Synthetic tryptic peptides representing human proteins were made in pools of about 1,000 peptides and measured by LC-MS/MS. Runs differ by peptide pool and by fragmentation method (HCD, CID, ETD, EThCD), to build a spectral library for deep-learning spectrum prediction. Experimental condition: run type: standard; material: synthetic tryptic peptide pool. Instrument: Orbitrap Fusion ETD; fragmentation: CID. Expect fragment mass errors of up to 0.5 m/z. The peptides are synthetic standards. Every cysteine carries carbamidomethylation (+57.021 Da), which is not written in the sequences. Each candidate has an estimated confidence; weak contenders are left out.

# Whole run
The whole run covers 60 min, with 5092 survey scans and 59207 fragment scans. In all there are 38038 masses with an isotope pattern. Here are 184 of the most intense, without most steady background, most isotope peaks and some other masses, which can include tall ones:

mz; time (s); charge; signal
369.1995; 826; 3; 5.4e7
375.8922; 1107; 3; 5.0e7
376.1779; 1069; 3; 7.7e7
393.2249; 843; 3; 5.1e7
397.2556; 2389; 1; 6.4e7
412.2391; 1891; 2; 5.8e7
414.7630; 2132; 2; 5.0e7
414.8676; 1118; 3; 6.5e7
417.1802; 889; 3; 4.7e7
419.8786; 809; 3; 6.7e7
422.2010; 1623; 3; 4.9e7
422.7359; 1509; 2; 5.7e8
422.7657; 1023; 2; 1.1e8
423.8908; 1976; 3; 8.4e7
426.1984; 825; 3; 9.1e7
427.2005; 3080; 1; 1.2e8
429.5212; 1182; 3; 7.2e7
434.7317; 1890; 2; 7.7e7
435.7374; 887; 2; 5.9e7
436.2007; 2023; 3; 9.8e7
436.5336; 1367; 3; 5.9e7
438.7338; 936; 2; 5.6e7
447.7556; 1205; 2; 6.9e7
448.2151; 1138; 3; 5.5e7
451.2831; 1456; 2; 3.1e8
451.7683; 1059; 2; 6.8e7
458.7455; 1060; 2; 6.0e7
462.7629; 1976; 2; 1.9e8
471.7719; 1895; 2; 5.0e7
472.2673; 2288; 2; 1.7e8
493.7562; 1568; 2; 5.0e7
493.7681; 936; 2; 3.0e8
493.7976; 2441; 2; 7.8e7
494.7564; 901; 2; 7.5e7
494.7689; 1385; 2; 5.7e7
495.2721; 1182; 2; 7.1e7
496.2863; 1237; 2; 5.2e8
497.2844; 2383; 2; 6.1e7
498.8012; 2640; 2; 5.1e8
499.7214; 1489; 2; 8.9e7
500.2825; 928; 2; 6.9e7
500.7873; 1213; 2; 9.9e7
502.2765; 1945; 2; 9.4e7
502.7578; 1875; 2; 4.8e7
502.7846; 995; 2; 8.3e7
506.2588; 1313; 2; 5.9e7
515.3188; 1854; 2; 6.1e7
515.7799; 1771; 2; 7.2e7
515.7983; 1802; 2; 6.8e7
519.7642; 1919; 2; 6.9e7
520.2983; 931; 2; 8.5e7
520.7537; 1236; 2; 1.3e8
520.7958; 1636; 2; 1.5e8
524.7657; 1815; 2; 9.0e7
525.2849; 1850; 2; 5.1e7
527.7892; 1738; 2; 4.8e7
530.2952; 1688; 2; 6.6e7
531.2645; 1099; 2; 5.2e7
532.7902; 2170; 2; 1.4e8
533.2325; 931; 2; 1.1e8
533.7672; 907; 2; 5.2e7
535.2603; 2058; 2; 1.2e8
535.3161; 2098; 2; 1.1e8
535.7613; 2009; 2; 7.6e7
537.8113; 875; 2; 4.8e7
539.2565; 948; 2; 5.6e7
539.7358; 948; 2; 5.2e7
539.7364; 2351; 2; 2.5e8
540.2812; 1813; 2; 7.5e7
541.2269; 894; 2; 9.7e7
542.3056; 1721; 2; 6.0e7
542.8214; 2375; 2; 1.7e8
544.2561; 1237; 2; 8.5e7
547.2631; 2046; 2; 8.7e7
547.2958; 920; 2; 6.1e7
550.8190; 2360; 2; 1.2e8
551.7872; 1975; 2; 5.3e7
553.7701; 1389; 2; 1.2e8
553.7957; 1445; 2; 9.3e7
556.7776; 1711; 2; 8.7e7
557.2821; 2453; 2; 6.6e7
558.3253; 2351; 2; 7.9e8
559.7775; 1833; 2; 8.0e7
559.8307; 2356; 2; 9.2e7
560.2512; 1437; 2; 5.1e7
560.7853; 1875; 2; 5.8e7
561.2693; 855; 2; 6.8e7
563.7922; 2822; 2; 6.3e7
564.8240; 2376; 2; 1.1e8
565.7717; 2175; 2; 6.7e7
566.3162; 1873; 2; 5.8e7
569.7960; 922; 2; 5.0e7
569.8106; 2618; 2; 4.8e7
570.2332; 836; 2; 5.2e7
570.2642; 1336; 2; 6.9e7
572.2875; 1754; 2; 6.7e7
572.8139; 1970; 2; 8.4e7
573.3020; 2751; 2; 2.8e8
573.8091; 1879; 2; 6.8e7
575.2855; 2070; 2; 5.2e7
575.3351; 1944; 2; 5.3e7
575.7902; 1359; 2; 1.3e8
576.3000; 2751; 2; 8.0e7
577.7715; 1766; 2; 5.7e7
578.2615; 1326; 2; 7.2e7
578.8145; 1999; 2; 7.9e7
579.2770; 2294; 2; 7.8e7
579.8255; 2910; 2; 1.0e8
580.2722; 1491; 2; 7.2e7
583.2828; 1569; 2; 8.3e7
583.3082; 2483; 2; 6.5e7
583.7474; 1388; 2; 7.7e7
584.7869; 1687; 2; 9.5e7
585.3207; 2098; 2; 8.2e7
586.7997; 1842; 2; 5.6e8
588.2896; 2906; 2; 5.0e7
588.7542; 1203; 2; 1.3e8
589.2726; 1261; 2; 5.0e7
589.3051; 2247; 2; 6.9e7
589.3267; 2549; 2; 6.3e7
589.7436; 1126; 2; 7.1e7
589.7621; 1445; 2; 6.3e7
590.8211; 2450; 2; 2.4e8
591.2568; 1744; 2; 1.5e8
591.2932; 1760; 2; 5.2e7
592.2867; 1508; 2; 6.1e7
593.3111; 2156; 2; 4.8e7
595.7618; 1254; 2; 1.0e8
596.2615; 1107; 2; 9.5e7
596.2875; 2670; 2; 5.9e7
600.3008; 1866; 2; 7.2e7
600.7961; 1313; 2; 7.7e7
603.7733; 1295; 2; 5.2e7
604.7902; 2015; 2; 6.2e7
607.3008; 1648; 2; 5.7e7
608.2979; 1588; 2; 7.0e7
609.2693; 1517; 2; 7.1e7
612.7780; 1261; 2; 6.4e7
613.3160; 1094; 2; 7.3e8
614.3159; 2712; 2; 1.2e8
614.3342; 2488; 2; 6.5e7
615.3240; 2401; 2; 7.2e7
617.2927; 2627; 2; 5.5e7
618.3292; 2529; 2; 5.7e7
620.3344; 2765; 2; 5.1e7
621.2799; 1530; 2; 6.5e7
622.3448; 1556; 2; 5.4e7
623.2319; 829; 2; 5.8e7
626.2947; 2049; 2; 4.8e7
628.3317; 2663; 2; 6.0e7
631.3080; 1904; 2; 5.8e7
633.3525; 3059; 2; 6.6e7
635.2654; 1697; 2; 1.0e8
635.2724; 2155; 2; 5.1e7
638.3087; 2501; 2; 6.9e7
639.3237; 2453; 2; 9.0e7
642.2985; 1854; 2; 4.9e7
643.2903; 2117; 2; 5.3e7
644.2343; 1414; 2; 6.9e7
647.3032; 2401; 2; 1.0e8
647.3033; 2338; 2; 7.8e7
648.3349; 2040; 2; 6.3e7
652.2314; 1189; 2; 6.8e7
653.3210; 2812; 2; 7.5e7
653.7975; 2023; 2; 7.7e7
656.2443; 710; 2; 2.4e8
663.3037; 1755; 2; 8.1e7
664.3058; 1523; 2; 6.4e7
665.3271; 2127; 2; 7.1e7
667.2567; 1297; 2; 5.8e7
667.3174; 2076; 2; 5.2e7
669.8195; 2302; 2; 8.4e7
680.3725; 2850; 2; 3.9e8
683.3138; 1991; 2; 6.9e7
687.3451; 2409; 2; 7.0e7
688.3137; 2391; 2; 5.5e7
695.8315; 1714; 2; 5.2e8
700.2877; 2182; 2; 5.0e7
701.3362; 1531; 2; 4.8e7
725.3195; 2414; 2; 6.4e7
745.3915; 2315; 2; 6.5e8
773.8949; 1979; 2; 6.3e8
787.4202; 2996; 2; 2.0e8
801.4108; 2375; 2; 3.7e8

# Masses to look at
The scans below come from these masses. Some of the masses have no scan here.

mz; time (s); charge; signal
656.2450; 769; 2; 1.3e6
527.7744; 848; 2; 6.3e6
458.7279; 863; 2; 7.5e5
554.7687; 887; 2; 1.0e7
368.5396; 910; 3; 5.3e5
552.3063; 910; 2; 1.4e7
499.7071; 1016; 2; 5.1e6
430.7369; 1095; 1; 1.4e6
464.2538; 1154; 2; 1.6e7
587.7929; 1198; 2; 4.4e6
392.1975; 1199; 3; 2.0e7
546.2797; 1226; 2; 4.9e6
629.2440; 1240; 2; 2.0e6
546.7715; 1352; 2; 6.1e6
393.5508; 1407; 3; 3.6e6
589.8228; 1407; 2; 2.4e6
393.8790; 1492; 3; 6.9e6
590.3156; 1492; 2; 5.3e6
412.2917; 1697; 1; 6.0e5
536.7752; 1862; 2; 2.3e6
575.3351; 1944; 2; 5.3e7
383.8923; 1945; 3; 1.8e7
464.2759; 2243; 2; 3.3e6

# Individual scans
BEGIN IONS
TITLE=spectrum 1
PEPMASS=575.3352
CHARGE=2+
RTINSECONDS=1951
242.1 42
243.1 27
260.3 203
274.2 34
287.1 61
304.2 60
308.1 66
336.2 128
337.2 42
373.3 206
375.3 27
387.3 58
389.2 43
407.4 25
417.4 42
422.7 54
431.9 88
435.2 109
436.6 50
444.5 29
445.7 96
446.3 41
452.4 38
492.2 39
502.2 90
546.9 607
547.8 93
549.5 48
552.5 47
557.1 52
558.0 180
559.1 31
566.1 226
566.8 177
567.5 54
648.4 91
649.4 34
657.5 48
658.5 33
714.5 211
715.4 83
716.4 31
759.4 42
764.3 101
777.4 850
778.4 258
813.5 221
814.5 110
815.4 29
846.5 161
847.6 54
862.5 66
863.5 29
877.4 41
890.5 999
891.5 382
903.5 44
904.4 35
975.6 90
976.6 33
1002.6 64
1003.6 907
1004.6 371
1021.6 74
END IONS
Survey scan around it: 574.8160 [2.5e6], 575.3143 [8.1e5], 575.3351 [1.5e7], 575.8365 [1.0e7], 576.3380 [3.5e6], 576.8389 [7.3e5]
Plausible peptides: {"FRSSVAEILK": 0.99}
Fragment matches: y_2-H2O = 242.1, y_2 = 260.3, b_2-NH3 = 287.1, b_2 = 304.2, y_3 = 373.3, b_6 = 648.4, b_6 M+1 = 649.4, b_7 = 777.4, b_7 M+1 = 778.4, y_8 = 846.5, y_8 M+1 = 847.6, a_8 = 862.5, b_8 = 890.5, b_8 M+1 = 891.5, a_9 = 975.6, y_9 = 1002.6, b_9 = 1003.6, b_9 M+1 = 1004.6

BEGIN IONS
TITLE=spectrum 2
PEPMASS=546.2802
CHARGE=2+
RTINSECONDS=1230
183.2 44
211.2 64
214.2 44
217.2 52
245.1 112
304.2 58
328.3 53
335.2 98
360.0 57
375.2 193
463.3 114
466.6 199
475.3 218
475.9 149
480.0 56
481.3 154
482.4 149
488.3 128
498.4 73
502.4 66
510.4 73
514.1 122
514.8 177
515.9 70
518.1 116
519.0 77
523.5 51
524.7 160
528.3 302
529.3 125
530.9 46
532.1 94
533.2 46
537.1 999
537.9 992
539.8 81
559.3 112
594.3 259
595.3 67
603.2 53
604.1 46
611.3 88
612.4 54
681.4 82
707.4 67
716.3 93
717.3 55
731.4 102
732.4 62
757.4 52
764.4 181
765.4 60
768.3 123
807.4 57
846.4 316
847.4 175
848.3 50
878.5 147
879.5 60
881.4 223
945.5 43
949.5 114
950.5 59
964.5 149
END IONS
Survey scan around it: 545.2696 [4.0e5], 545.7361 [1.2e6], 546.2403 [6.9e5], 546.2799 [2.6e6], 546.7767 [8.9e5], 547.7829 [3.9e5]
Plausible peptides: {"AAANGLMQTSK": 0.99}
Fragment matches: b_3 = 214.2, y_2-NH3 = 217.2, b_4 = 328.3, y_3 = 335.2, y_4 = 463.3, y_9^2 = 475.3, b_6-NH3 = 481.3, b_6 = 498.4, precursor-H2O^2 = 537.1, y_5 = 594.3, y_5 M+1 = 595.3, b_7-H2O = 611.3, y_6 = 707.4, b_8 = 757.4, y_7 = 764.4, y_7 M+1 = 765.4, y_8 = 878.5, y_8 M+1 = 879.5, b_10 = 945.5, y_9 = 949.5, y_9 M+1 = 950.5

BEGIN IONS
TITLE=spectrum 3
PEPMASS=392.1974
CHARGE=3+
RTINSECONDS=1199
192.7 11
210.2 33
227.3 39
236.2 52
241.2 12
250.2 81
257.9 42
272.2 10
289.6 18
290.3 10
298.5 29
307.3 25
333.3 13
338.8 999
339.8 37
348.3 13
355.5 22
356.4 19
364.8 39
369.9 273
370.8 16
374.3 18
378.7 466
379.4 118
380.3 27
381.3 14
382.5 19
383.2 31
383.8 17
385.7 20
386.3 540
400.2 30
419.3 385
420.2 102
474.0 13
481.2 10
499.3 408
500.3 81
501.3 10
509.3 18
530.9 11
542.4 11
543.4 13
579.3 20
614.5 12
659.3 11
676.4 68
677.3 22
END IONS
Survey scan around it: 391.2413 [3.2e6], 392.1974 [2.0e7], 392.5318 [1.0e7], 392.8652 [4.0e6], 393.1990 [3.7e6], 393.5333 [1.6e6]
Plausible peptides: {"ARSPSPCPFR": 0.99}
Fragment matches: b_5^2 = 250.2, y_5^2 = 338.8, b_7-H2O^2 = 369.9, b_7^2 = 378.7, precursor-H2O^3 = 386.3, y_3 = 419.3, y_3 M+1 = 420.2, b_5 = 499.3, b_5 M+1 = 500.3, y_4 = 579.3, y_5 = 676.4, y_5 M+1 = 677.3

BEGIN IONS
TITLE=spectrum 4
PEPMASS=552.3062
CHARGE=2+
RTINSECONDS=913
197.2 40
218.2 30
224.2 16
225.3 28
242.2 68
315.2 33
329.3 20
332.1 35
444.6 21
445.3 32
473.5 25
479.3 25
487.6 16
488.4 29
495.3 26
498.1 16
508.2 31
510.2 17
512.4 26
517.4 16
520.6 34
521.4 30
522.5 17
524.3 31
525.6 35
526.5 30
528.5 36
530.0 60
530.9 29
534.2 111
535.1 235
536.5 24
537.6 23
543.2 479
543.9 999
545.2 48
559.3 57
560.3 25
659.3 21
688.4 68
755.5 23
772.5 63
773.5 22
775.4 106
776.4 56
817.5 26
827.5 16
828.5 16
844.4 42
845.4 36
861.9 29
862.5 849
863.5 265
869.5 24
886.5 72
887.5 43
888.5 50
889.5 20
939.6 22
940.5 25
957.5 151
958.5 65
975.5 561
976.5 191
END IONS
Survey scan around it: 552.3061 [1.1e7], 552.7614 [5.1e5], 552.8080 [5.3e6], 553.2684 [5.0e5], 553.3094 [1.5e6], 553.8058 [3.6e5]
Plausible peptides: {"KLSSENLNAK": 0.99}
Fragment matches: y_2 = 218.2, b_2-H2O = 224.2, b_2-NH3 = 225.3, b_2 = 242.2, y_3-NH3 = 315.2, b_3 = 329.3, y_3 = 332.1, y_4 = 445.3, precursor-H2O^2 = 543.2, b_5 = 545.2, y_5 = 559.3, y_5 M+1 = 560.3, b_6 = 659.3, y_6 = 688.4, b_7 = 772.5, b_7 M+1 = 773.5, y_7 = 775.4, y_7 M+1 = 776.4, y_8-H2O = 844.4, y_8 = 862.5, y_8 M+1 = 863.5, b_8-NH3 = 869.5, b_8 = 886.5, b_8 M+1 = 887.5, b_9-H2O = 939.6, b_9-NH3 = 940.5, b_9 = 957.5, y_9 = 975.5, y_9 M+1 = 976.5

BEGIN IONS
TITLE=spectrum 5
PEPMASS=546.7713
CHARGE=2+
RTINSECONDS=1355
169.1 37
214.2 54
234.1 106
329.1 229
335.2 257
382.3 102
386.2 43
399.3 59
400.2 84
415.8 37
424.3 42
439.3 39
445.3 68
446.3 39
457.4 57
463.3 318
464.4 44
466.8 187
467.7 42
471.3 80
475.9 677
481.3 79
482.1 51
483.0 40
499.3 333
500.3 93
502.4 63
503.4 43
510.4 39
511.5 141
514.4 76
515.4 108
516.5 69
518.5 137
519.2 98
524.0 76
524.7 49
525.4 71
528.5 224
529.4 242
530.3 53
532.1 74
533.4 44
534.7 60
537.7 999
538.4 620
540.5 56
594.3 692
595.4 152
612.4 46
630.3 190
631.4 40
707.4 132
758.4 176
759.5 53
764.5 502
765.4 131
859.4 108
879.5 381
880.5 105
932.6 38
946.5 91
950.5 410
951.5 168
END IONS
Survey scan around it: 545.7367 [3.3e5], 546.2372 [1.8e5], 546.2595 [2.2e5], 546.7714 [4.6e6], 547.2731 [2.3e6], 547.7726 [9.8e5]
Relative to scan 2, the neutral mass is about 0.98 Da heavier. Recurring here: scan 2's b_3, y_3, y_4, y_5, y_6 and y_7.
Plausible peptides: {"AAAN[Deamidated]GLMQTSK": 0.99}
Fragment matches: b_3 = 214.2, y_2 = 234.1, b_4 = 329.1, y_3 = 335.2, b_5 = 386.2, y_4-H2O = 445.3, y_4 = 463.3, y_4 M+1 = 464.4, y_9-H2O^2 = 466.8, y_9^2 = 475.9, b_6-H2O = 481.3, b_6 = 499.3, b_6 M+1 = 500.3, y_10^2 = 511.5, precursor-H2O^2 = 537.7, y_5 = 594.3, y_5 M+1 = 595.4, b_7-H2O = 612.4, b_7 = 630.3, b_7 M+1 = 631.4, y_6 = 707.4, b_8 = 758.4, b_8 M+1 = 759.5, y_7 = 764.5, y_7 M+1 = 765.4, b_9 = 859.4, y_8 = 879.5, y_8 M+1 = 880.5, b_10 = 946.5, y_9 = 950.5, y_9 M+1 = 951.5

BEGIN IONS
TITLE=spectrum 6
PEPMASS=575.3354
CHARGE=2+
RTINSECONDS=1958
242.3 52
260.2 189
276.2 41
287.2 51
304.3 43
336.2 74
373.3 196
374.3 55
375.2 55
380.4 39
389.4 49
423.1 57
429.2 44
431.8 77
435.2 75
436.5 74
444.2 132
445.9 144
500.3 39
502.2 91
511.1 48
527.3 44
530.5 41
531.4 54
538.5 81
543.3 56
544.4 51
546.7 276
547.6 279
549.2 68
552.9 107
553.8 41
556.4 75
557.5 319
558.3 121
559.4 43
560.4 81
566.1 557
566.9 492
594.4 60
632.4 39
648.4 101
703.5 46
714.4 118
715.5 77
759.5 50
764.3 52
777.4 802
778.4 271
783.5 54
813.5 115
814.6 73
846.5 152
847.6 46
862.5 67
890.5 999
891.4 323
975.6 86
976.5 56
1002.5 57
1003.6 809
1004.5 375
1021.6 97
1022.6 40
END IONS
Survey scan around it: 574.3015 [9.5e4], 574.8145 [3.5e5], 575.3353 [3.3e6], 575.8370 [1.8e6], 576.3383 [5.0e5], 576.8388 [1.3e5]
Same precursor as scan 1 and at about the same time. The peaks in common include scan 1's b_2, b_6, b_7, b_8, b_9, y_2, y_3 and y_8.
Plausible peptides: {"FRSSVAEILK": 0.99}
Fragment matches: y_2-H2O = 242.3, y_2 = 260.2, a_2 = 276.2, b_2-NH3 = 287.2, b_2 = 304.3, y_3 = 373.3, b_8^2 = 445.9, y_5-NH3 = 556.4, b_5-NH3 = 560.4, precursor-H2O^2 = 566.1, b_6 = 648.4, b_7 = 777.4, b_7 M+1 = 778.4, y_8 = 846.5, y_8 M+1 = 847.6, a_8 = 862.5, b_8 = 890.5, b_8 M+1 = 891.4, a_9 = 975.6, b_9 = 1003.6, b_9 M+1 = 1004.5

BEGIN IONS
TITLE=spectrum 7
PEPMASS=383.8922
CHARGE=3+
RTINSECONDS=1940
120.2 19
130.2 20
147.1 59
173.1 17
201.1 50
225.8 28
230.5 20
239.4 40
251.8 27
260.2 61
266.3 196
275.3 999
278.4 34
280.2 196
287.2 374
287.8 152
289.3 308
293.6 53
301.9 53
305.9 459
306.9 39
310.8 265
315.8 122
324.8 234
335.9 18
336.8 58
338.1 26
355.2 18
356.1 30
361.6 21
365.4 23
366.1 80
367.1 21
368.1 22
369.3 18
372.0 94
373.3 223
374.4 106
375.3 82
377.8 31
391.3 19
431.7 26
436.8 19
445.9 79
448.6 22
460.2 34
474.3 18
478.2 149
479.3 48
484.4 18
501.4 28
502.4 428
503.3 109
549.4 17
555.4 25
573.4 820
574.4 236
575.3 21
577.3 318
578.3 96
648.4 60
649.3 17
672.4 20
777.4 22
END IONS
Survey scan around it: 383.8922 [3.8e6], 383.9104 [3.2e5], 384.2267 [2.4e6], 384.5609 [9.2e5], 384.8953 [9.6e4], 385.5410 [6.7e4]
The same neutral mass as scan 1, in a different charge state and at about the same time. Recurring here: that scan's b_6, b_7, y_2 and y_3.
Plausible peptides: {"FRSSVAEILK": 0.99}
Fragment matches: y_1 = 147.1, y_2 = 260.2, b_5-H2O^2 = 280.2, y_5^2 = 287.2, b_5^2 = 289.3, b_6-H2O^2 = 315.8, b_6^2 = 324.8, y_6^2 = 336.8, y_3 = 373.3, b_8^2 = 445.9, b_4-H2O = 460.2, b_4 = 478.2, b_4 M+1 = 479.3, y_4 = 502.4, y_4 M+1 = 503.3, y_5-H2O = 555.4, y_5 = 573.4, y_5 M+1 = 574.4, b_5 = 577.3, b_5 M+1 = 578.3, b_6 = 648.4, b_6 M+1 = 649.3, y_6 = 672.4, b_7 = 777.4

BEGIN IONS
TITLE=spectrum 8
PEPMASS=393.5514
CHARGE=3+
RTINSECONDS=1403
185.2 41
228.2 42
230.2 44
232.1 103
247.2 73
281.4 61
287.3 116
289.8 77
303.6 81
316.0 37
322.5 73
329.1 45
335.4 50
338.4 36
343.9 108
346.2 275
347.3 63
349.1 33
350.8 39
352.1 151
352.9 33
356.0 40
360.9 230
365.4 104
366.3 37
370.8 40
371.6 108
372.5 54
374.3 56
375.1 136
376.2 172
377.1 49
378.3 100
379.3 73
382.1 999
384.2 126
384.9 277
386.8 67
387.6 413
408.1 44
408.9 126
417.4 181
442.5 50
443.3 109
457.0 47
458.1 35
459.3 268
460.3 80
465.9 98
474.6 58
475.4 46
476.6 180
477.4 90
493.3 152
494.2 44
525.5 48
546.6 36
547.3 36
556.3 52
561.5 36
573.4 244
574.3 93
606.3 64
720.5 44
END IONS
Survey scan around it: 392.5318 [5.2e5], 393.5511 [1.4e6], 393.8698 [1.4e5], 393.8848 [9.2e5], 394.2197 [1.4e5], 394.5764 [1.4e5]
Plausible peptides: {"QHVQINLNGR": 0.99}
Fragment matches: y_2 = 232.1, y_5^2 = 287.3, b_5^2 = 303.6, y_6^2 = 343.9, y_3 = 346.2, b_6^2 = 360.9, precursor-H2O^3 = 387.6, b_7^2 = 417.4, y_4 = 459.3, y_4 M+1 = 460.3, b_4 = 493.3, b_4 M+1 = 494.2, y_5 = 573.4, y_5 M+1 = 574.3, b_5 = 606.3, b_6 = 720.5

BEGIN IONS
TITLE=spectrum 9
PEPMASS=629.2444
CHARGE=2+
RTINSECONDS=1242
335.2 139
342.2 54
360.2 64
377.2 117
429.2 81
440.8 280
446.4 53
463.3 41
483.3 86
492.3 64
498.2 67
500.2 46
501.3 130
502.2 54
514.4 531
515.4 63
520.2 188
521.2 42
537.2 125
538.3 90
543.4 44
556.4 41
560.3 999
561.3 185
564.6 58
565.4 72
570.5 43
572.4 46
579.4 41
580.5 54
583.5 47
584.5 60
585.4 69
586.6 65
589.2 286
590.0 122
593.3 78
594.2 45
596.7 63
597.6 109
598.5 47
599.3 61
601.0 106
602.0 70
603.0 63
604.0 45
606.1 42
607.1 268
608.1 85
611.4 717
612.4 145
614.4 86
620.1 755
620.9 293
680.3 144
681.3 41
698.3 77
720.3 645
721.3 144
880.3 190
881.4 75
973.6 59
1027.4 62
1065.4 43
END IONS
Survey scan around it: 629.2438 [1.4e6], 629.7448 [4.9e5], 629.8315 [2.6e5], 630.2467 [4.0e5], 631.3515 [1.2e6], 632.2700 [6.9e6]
Plausible peptides: {"ETFCCPQCR": 0.99}
Fragment matches: y_2 = 335.2, b_3-H2O = 360.2, y_6^2 = 440.8, y_3 = 463.3, y_7^2 = 514.4, b_4-H2O = 520.2, b_4-H2O M+1 = 521.2, y_4 = 560.3, y_4 M+1 = 561.3, precursor-H2O^2 = 620.1, b_5-H2O = 680.3, b_5-H2O M+1 = 681.3, b_5 = 698.3, y_5 = 720.3, y_5 M+1 = 721.3, y_6 = 880.3, y_6 M+1 = 881.4, y_7 = 1027.4, b_8-H2O = 1065.4

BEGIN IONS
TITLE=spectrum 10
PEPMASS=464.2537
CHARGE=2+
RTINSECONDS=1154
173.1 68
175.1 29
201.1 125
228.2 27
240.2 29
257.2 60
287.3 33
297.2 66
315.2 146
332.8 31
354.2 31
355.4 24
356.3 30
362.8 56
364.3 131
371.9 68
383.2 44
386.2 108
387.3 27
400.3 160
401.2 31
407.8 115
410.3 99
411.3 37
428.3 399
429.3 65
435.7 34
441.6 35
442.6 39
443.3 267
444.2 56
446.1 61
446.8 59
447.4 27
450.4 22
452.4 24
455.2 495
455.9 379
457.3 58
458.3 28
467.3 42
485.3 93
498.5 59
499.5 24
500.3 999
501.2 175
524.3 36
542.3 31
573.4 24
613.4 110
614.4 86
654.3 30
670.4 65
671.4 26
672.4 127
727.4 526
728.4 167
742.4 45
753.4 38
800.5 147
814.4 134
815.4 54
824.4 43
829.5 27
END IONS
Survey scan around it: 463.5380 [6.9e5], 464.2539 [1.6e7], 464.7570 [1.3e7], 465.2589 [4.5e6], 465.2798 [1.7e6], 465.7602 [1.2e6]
Plausible peptides: {"LSGGLGGPNR": 0.99}
Fragment matches: a_2 = 173.1, y_1 = 175.1, b_2 = 201.1, b_3-H2O = 240.2, a_4 = 287.3, b_4-H2O = 297.2, b_4 = 315.2, y_8^2 = 364.3, y_3 = 386.2, y_3 M+1 = 387.3, a_5 = 400.3, y_9^2 = 407.8, b_5-H2O = 410.3, b_5-H2O M+1 = 411.3, b_5 = 428.3, b_5 M+1 = 429.3, y_4 = 443.3, y_4 M+1 = 444.2, precursor-H2O^2 = 455.2, a_6 = 457.3, b_6-H2O = 467.3, b_6 = 485.3, y_5 = 500.3, y_5 M+1 = 501.2, b_7-H2O = 524.3, b_7 = 542.3, y_6 = 613.4, y_7 = 670.4, y_7 M+1 = 671.4, y_8 = 727.4, y_8 M+1 = 728.4, b_9 = 753.4, y_9 = 814.4, y_9 M+1 = 815.4

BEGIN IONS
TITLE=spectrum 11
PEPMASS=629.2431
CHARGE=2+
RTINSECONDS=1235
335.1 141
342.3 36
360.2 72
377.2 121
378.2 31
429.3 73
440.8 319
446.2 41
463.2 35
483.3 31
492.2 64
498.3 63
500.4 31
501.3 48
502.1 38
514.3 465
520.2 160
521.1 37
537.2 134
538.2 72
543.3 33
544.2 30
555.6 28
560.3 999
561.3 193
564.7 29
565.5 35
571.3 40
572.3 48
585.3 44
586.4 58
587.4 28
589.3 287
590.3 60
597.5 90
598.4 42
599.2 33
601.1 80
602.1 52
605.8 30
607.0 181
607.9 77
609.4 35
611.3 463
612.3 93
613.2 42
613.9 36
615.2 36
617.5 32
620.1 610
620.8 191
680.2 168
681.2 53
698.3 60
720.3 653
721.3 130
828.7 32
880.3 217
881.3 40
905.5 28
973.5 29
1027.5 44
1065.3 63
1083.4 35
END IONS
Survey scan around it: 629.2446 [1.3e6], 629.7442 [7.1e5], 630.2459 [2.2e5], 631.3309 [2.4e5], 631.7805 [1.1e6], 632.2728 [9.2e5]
Same precursor as scan 9 and at about the same time. Recurring here: scan 9's y_2, y_3, y_4, y_5, y_6, y_6^2, y_7 and y_7^2.
Plausible peptides: {"ETFCCPQCR": 0.99}
Fragment matches: y_2 = 335.1, b_3-H2O = 360.2, b_3 = 378.2, y_6^2 = 440.8, y_3-NH3 = 446.2, y_3 = 463.2, y_7^2 = 514.3, b_4-H2O = 520.2, b_4-H2O M+1 = 521.1, b_4 = 538.2, y_4-NH3 = 543.3, y_4 = 560.3, y_4 M+1 = 561.3, y_8^2 = 564.7, precursor-H2O^2 = 620.1, b_5-H2O = 680.2, b_5-H2O M+1 = 681.2, b_5 = 698.3, y_5 = 720.3, y_5 M+1 = 721.3, y_6 = 880.3, y_6 M+1 = 881.3, y_7 = 1027.5, b_8-H2O = 1065.3, b_8 = 1083.4

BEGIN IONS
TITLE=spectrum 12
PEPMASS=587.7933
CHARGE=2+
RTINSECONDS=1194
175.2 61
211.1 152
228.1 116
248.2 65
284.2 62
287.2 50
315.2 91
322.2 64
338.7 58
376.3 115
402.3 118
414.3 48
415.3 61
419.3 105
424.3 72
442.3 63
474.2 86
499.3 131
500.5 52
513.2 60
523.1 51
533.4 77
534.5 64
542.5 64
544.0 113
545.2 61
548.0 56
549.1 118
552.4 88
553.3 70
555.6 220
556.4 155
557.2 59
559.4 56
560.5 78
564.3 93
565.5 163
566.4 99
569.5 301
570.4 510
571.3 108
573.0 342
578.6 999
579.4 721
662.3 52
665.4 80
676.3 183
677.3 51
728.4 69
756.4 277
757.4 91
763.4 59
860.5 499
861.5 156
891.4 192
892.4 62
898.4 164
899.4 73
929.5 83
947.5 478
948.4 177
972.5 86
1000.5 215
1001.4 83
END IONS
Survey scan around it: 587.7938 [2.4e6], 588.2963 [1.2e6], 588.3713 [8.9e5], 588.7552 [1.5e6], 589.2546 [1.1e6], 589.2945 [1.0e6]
Same neutral mass as scan 3, at another charge and at about the same time. Recurring here: that scan's b_5, y_3, y_5 and y_5^2.
Plausible peptides: {"ARSPSPCPFR": 0.99}
Fragment matches: y_1 = 175.2, b_2-NH3 = 211.1, b_2 = 228.1, a_3 = 287.2, b_3 = 315.2, y_2 = 322.2, y_5^2 = 338.7, y_3-NH3 = 402.3, y_3 = 419.3, y_8^2 = 474.2, b_5 = 499.3, b_5 M+1 = 500.5, y_9^2 = 552.4, precursor-H2O^2 = 578.6, y_5 = 676.3, y_5 M+1 = 677.3, a_7 = 728.4, b_7 = 756.4, b_7 M+1 = 757.4, y_6 = 763.4, y_7 = 860.5, y_7 M+1 = 861.5, y_8-H2O = 929.5, y_8 = 947.5, y_8 M+1 = 948.4, a_9 = 972.5, b_9 = 1000.5, b_9 M+1 = 1001.4

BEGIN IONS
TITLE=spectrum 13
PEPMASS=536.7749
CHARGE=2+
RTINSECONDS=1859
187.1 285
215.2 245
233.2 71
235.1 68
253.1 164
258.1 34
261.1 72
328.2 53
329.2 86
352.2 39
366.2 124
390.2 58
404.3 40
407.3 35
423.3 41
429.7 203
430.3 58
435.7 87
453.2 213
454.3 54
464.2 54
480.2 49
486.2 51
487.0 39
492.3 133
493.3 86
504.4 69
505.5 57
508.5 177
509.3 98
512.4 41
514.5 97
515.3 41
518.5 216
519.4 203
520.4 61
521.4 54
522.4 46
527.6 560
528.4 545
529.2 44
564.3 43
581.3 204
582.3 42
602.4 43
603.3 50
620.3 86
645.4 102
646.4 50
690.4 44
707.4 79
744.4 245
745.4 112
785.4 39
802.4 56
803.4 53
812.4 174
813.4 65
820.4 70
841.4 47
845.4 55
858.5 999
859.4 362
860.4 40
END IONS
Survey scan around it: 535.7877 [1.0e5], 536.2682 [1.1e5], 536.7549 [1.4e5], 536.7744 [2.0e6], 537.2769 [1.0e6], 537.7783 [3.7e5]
Plausible peptides: {"TLNYQSLPH": 0.99}
Fragment matches: a_2 = 187.1, b_2 = 215.2, y_2-H2O = 235.1, y_2 = 253.1, b_3 = 329.2, y_3 = 366.2, y_7^2 = 429.7, y_4 = 453.2, y_4 M+1 = 454.3, a_4 = 464.2, y_8^2 = 486.2, b_4 = 492.3, precursor-H2O^2 = 527.6, y_5-NH3 = 564.3, y_5 = 581.3, y_5 M+1 = 582.3, b_5-H2O = 602.4, b_5-NH3 = 603.3, b_5 = 620.3, b_6-NH3 = 690.4, b_6 = 707.4, y_6 = 744.4, y_6 M+1 = 745.4, b_7-H2O = 802.4, b_7 = 820.4, y_7-NH3 = 841.4, y_7 = 858.5, y_7 M+1 = 859.4

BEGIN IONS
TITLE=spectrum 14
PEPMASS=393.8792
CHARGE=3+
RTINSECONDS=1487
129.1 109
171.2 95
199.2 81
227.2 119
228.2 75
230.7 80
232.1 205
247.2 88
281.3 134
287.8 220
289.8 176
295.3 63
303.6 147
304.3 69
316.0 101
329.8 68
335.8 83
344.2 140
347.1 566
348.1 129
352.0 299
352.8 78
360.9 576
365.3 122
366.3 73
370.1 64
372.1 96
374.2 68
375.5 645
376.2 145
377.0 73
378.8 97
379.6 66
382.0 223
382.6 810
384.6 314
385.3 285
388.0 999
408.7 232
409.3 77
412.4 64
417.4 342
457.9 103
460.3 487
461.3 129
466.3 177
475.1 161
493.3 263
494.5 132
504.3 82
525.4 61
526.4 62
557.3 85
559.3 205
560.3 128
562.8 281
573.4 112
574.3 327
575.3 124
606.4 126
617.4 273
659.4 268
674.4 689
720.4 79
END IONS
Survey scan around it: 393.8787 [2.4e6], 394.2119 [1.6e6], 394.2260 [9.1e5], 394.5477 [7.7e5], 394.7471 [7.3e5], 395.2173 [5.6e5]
Compared with scan 8, the neutral mass is about 0.98 Da heavier. Recurring here: scan 8's b_5, b_5^2, b_6, b_6^2, b_7^2, y_2, y_5^2 and y_6^2.
Plausible peptides: {"QHVQINLN[Deamidated]GR": 0.99}
Fragment matches: y_4^2 = 230.7, y_2 = 232.1, b_4^2 = 247.2, y_5^2 = 287.8, b_5^2 = 303.6, y_6^2 = 344.2, y_3 = 347.1, b_6^2 = 360.9, precursor-H2O^3 = 388.0, b_7^2 = 417.4, y_8^2 = 457.9, y_4 = 460.3, y_4 M+1 = 461.3, b_4 = 493.3, y_9^2 = 526.4, y_5-NH3 = 557.3, y_5 = 574.3, y_5 M+1 = 575.3, b_5 = 606.4, b_6 = 720.4

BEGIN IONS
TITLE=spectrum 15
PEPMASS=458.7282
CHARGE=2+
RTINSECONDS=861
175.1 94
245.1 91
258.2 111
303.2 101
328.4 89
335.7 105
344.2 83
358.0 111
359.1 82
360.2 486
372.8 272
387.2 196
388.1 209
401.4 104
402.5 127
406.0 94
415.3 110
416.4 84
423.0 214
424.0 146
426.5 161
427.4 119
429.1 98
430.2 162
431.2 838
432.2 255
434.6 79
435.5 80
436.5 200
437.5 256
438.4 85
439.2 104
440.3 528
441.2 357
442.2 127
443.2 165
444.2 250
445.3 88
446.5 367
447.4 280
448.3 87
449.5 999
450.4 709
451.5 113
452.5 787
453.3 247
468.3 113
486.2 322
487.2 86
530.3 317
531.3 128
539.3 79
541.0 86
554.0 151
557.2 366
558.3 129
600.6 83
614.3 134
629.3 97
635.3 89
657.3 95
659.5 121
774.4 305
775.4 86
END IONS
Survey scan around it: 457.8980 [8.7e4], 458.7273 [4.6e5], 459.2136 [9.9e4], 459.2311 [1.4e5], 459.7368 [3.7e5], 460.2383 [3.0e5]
Plausible peptides: {"AADEVAGGAR": 0.99}
Fragment matches: y_1 = 175.1, b_3 = 258.2, y_3 = 303.2, y_4 = 360.2, b_4 = 387.2, y_5 = 431.2, y_5 M+1 = 432.2, precursor-H2O^2 = 449.5, b_5 = 486.2, b_5 M+1 = 487.2, y_6 = 530.3, y_6 M+1 = 531.3, b_6-H2O = 539.3, b_6 = 557.2, b_6 M+1 = 558.3, b_7 = 614.3, y_7 = 659.5, y_8 = 774.4, y_8 M+1 = 775.4

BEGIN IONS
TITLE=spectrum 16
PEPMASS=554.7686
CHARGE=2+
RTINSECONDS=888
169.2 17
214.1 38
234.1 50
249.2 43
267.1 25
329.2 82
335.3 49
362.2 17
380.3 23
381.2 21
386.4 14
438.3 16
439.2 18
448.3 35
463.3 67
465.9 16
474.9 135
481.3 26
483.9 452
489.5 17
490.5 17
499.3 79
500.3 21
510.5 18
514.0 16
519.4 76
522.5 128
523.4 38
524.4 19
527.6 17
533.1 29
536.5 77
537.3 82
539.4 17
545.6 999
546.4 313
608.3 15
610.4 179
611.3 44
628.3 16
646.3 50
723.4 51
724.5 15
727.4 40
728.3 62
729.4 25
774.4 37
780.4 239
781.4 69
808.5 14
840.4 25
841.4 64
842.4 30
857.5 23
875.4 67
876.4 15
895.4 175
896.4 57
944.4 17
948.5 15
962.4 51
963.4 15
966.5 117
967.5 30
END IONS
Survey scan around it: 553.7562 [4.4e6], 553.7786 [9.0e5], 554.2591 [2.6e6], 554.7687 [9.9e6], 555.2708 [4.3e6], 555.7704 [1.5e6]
Against scan 5, the neutral mass is about 15.99 Da heavier. Recurring here: scan 5's b_3, b_4, b_6, y_2, y_3 and y_4. Shifted by that mass: scan 5's b_7 to 646.3, b_8 to 774.4, b_9 to 875.4, b_10 to 962.4, y_5 to 610.4.
Plausible peptides: {"AAAN[Deamidated]GLM[Oxidation]QTSK": 0.99}
Fragment matches: b_3 = 214.1, y_2 = 234.1, b_4 = 329.2, y_3 = 335.3, y_8^2 = 448.3, y_4 = 463.3, y_9-H2O^2 = 474.9, b_6-H2O = 481.3, y_9^2 = 483.9, b_6 = 499.3, b_6 M+1 = 500.3, y_10^2 = 519.4, precursor-H2O^2 = 545.6, y_5 = 610.4, y_5 M+1 = 611.3, b_7 = 646.3, y_6 = 723.4, y_6 M+1 = 724.5, b_8 = 774.4, y_7 = 780.4, y_7 M+1 = 781.4, b_9-H2O = 857.5, b_9 = 875.4, b_9 M+1 = 876.4, y_8 = 895.4, y_8 M+1 = 896.4, b_10 = 962.4, b_10 M+1 = 963.4, y_9 = 966.5, y_9 M+1 = 967.5

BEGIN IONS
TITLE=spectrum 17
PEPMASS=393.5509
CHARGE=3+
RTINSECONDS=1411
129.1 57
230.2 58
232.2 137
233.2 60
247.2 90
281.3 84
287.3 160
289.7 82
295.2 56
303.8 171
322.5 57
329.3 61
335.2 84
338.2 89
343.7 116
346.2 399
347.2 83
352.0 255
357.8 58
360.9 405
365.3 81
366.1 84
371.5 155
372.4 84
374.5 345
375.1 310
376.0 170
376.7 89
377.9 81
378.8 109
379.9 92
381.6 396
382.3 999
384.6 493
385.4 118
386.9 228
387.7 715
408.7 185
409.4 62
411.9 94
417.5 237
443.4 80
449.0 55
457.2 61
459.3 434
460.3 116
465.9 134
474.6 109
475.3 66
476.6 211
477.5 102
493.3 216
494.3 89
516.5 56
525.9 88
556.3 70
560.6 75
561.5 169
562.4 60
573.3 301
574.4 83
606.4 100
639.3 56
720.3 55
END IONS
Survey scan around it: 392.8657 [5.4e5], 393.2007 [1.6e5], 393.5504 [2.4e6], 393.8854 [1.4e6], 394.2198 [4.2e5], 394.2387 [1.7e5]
The same precursor as scan 8 and at about the same time. Recurring here: scan 8's b_6^2, b_7^2, y_2, y_3, y_4, y_5, y_5^2 and y_6^2.
Plausible peptides: {"QHVQINLNGR": 0.99}
Fragment matches: y_4^2 = 230.2, y_2 = 232.2, b_4^2 = 247.2, y_5^2 = 287.3, b_5^2 = 303.8, y_6^2 = 343.7, y_3 = 346.2, b_6^2 = 360.9, b_3 = 365.3, precursor-H2O^3 = 387.7, b_7^2 = 417.5, y_8^2 = 457.2, y_4 = 459.3, y_4 M+1 = 460.3, b_4-H2O = 475.3, b_4 = 493.3, b_4 M+1 = 494.3, y_9^2 = 525.9, y_5-NH3 = 556.3, y_5 = 573.3, y_5 M+1 = 574.4, b_5 = 606.4, b_6 = 720.3

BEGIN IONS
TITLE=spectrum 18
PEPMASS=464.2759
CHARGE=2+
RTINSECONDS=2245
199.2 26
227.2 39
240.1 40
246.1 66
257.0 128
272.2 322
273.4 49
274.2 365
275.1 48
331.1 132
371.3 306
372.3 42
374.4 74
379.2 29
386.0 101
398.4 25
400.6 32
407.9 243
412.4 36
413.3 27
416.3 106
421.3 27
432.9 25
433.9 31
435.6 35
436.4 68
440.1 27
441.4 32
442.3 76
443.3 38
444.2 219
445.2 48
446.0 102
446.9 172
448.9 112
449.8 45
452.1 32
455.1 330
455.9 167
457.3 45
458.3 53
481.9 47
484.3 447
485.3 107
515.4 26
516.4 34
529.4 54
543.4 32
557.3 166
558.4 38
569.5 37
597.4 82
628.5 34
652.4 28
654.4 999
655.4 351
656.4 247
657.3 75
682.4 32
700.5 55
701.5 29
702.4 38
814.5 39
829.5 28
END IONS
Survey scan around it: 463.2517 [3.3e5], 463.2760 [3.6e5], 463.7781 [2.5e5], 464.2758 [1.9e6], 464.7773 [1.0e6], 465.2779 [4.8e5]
Plausible peptides: {"LCGLLVPR": 0.99}
Fragment matches: a_2 = 246.1, y_2 = 272.2, b_2 = 274.2, b_3 = 331.1, y_3 = 371.3, y_3 M+1 = 372.3, y_7^2 = 407.9, a_4 = 416.3, b_4 = 444.2, b_4 M+1 = 445.2, precursor-H2O^2 = 455.1, y_4 = 484.3, y_4 M+1 = 485.3, a_5 = 529.4, b_5 = 557.3, b_5 M+1 = 558.4, y_5 = 597.4, y_6 = 654.4, y_6 M+1 = 655.4, y_7 = 814.5

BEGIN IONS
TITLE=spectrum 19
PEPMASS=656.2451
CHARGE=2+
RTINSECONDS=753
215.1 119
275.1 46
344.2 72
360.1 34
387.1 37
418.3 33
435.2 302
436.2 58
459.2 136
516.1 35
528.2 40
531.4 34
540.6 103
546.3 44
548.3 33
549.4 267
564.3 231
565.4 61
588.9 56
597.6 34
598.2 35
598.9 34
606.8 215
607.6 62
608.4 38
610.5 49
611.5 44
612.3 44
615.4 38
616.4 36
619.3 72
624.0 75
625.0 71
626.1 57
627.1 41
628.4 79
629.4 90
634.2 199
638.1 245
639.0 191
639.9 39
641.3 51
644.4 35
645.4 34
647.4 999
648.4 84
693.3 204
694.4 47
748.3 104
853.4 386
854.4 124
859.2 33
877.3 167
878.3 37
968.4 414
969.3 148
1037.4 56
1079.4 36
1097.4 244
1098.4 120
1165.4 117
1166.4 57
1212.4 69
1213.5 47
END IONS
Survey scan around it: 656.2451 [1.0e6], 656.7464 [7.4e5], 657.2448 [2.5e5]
Plausible peptides: {"VDEDCEECQK": 0.99}
Fragment matches: b_2 = 215.1, y_2 = 275.1, b_3 = 344.2, y_3 = 435.2, y_3 M+1 = 436.2, b_4 = 459.2, y_4-H2O = 546.3, y_8^2 = 549.4, y_4 = 564.3, y_4 M+1 = 565.4, y_9^2 = 606.8, b_5 = 619.3, precursor-H2O^2 = 647.4, y_5 = 693.3, y_5 M+1 = 694.4, b_6 = 748.3, y_6 = 853.4, y_6 M+1 = 854.4, b_7-H2O = 859.2, b_7 = 877.3, b_7 M+1 = 878.3, y_7 = 968.4, y_7 M+1 = 969.3, b_8 = 1037.4, y_8-H2O = 1079.4, y_8 = 1097.4, y_8 M+1 = 1098.4, b_9 = 1165.4, b_9 M+1 = 1166.4, y_9 = 1212.4, y_9 M+1 = 1213.5

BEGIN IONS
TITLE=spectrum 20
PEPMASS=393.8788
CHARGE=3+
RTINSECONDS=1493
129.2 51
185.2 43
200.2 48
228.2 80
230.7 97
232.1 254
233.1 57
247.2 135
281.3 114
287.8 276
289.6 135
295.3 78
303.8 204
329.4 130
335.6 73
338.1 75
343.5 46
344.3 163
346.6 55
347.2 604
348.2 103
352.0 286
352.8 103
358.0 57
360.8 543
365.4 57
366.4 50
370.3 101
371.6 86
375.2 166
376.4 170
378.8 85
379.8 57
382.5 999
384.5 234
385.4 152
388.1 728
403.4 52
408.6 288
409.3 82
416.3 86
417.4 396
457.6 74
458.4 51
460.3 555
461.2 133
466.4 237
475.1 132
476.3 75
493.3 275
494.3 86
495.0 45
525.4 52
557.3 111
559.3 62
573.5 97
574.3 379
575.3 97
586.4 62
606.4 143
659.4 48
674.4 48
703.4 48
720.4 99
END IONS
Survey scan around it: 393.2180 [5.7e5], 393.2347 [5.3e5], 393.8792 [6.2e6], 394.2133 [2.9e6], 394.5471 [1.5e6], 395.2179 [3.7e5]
The same precursor as scan 14 and at about the same time. Shared peaks include that scan's b_7^2, y_2, y_3, y_4, y_4^2, y_5, y_5^2 and y_6^2.
Plausible peptides: {"QHVQINLN[Deamidated]GR": 0.95}
Fragment matches: y_4^2 = 230.7, y_2 = 232.1, b_4^2 = 247.2, y_5^2 = 287.8, b_5^2 = 303.8, y_6^2 = 344.3, y_3 = 347.2, b_6^2 = 360.8, b_3 = 365.4, precursor-H2O^3 = 388.1, b_7^2 = 417.4, y_4 = 460.3, y_4 M+1 = 461.2, b_8^2 = 475.1, b_4 = 493.3, b_4 M+1 = 494.3, y_5-NH3 = 557.3, y_5 = 574.3, y_5 M+1 = 575.3, b_5 = 606.4, b_6-NH3 = 703.4, b_6 = 720.4

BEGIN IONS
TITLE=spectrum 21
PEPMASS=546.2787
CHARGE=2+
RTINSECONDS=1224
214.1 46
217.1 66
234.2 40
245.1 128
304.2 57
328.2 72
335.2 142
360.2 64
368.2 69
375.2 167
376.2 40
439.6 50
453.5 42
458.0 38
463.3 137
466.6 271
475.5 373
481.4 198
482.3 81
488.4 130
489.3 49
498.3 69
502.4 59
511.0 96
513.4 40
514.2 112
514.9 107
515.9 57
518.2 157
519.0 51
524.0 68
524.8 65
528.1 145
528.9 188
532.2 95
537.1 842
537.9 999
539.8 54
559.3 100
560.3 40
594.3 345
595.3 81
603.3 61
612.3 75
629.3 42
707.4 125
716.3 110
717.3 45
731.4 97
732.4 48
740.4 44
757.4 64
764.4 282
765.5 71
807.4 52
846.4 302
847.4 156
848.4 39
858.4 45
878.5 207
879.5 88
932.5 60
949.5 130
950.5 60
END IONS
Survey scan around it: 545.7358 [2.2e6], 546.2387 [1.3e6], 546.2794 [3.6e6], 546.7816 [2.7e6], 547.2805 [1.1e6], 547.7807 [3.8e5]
Same precursor as scan 2 and at about the same time. The peaks in common include scan 2's y_3, y_4, y_5, y_6, y_7, y_8, y_9 and y_9^2.
Plausible peptides: {"AAANGLMQTSK": 0.99}
Fragment matches: b_3 = 214.1, y_2-NH3 = 217.1, y_2 = 234.2, b_4 = 328.2, y_3 = 335.2, b_5-NH3 = 368.2, y_4 = 463.3, y_9^2 = 475.5, b_6 = 498.3, y_10^2 = 511.0, precursor-H2O^2 = 537.1, y_5 = 594.3, y_5 M+1 = 595.3, b_7-NH3 = 612.3, b_7 = 629.3, y_6 = 707.4, b_8-NH3 = 740.4, b_8 = 757.4, y_7 = 764.4, y_7 M+1 = 765.5, b_9 = 858.4, y_8 = 878.5, y_8 M+1 = 879.5, y_9-NH3 = 932.5, y_9 = 949.5, y_9 M+1 = 950.5

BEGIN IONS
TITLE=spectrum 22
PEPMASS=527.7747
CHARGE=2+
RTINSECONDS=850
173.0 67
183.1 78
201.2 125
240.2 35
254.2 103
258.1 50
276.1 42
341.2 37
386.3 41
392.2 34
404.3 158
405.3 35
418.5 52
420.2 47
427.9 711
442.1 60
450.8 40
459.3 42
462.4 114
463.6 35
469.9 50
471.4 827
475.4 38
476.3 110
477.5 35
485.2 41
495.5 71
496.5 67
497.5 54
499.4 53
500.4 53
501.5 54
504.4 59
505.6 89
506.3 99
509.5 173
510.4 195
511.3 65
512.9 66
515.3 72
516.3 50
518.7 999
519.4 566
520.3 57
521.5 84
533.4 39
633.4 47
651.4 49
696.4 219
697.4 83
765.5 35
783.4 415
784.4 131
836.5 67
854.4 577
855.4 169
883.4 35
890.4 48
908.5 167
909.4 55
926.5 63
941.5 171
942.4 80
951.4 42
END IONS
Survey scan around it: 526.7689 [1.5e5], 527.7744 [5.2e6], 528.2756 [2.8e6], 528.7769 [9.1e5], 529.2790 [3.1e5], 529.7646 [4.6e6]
Plausible peptides: {"LSASYEKEK": 0.99}
Fragment matches: b_2-H2O = 183.1, b_2 = 201.2, b_3-H2O = 254.2, y_2 = 276.1, b_4-H2O = 341.2, y_3-H2O = 386.3, y_6^2 = 392.2, y_3 = 404.3, y_3 M+1 = 405.3, y_7^2 = 427.9, y_8-H2O^2 = 462.4, y_8^2 = 471.4, y_4-H2O = 515.3, precursor-H2O^2 = 518.7, y_4 = 533.4, b_6-H2O = 633.4, b_6 = 651.4, y_5 = 696.4, y_5 M+1 = 697.4, y_6-H2O = 765.5, y_6 = 783.4, y_6 M+1 = 784.4, y_7-H2O = 836.5, y_7 = 854.4, y_7 M+1 = 855.4, b_8-H2O = 890.4, b_8 = 908.5, b_8 M+1 = 909.4, y_8 = 941.5, y_8 M+1 = 942.4

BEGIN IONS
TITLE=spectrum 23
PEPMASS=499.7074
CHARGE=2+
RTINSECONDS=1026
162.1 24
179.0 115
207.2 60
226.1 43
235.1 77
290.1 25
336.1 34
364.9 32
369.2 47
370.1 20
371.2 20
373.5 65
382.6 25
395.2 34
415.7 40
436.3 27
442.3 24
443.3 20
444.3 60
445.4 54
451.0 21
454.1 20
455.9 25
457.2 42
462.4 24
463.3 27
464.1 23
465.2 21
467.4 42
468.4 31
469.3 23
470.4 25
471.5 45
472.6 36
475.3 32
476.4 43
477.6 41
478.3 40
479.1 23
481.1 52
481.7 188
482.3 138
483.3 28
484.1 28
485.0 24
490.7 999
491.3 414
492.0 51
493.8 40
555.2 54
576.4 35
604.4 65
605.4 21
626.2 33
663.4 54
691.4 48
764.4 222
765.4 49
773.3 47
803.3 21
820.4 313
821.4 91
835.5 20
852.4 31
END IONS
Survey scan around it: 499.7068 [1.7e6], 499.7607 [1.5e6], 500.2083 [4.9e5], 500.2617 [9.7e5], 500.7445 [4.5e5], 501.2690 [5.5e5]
Plausible peptides: {"KPFACSEC": 0.99}
Fragment matches: y_1 = 179.0, b_2 = 226.1, y_2-H2O = 290.1, y_3 = 395.2, b_4 = 444.3, precursor-H2O^2 = 490.7, y_4 = 555.2, a_5 = 576.4, b_5 = 604.4, b_5 M+1 = 605.4, y_5 = 626.2, a_6 = 663.4, b_6 = 691.4, y_6 = 773.3, b_7-NH3 = 803.3, b_7 = 820.4, b_7 M+1 = 821.4, y_7-H2O = 852.4

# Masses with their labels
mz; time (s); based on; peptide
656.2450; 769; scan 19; VDEDCEECQK
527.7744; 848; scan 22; LSASYEKEK
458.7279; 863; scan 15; AADEVAGGAR
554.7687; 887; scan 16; AAAN[Deamidated]GLM[Oxidation]QTSK
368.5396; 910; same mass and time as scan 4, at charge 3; KLSSENLNAK
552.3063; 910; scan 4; KLSSENLNAK
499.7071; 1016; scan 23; KPFACSEC
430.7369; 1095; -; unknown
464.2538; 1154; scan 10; LSGGLGGPNR
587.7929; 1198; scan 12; ARSPSPCPFR
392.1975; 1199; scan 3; ARSPSPCPFR
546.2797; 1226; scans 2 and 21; AAANGLMQTSK
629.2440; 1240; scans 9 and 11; ETFCCPQCR
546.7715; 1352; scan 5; AAAN[Deamidated]GLMQTSK
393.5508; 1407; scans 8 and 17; QHVQINLNGR
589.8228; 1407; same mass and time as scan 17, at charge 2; QHVQINLNGR
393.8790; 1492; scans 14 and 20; QHVQINLN[Deamidated]GR
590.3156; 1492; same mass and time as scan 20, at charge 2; QHVQINLN[Deamidated]GR
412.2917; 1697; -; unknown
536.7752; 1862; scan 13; TLNYQSLPH
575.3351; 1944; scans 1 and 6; FRSSVAEILK
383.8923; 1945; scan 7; FRSSVAEILK
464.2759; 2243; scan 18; LCGLLVPR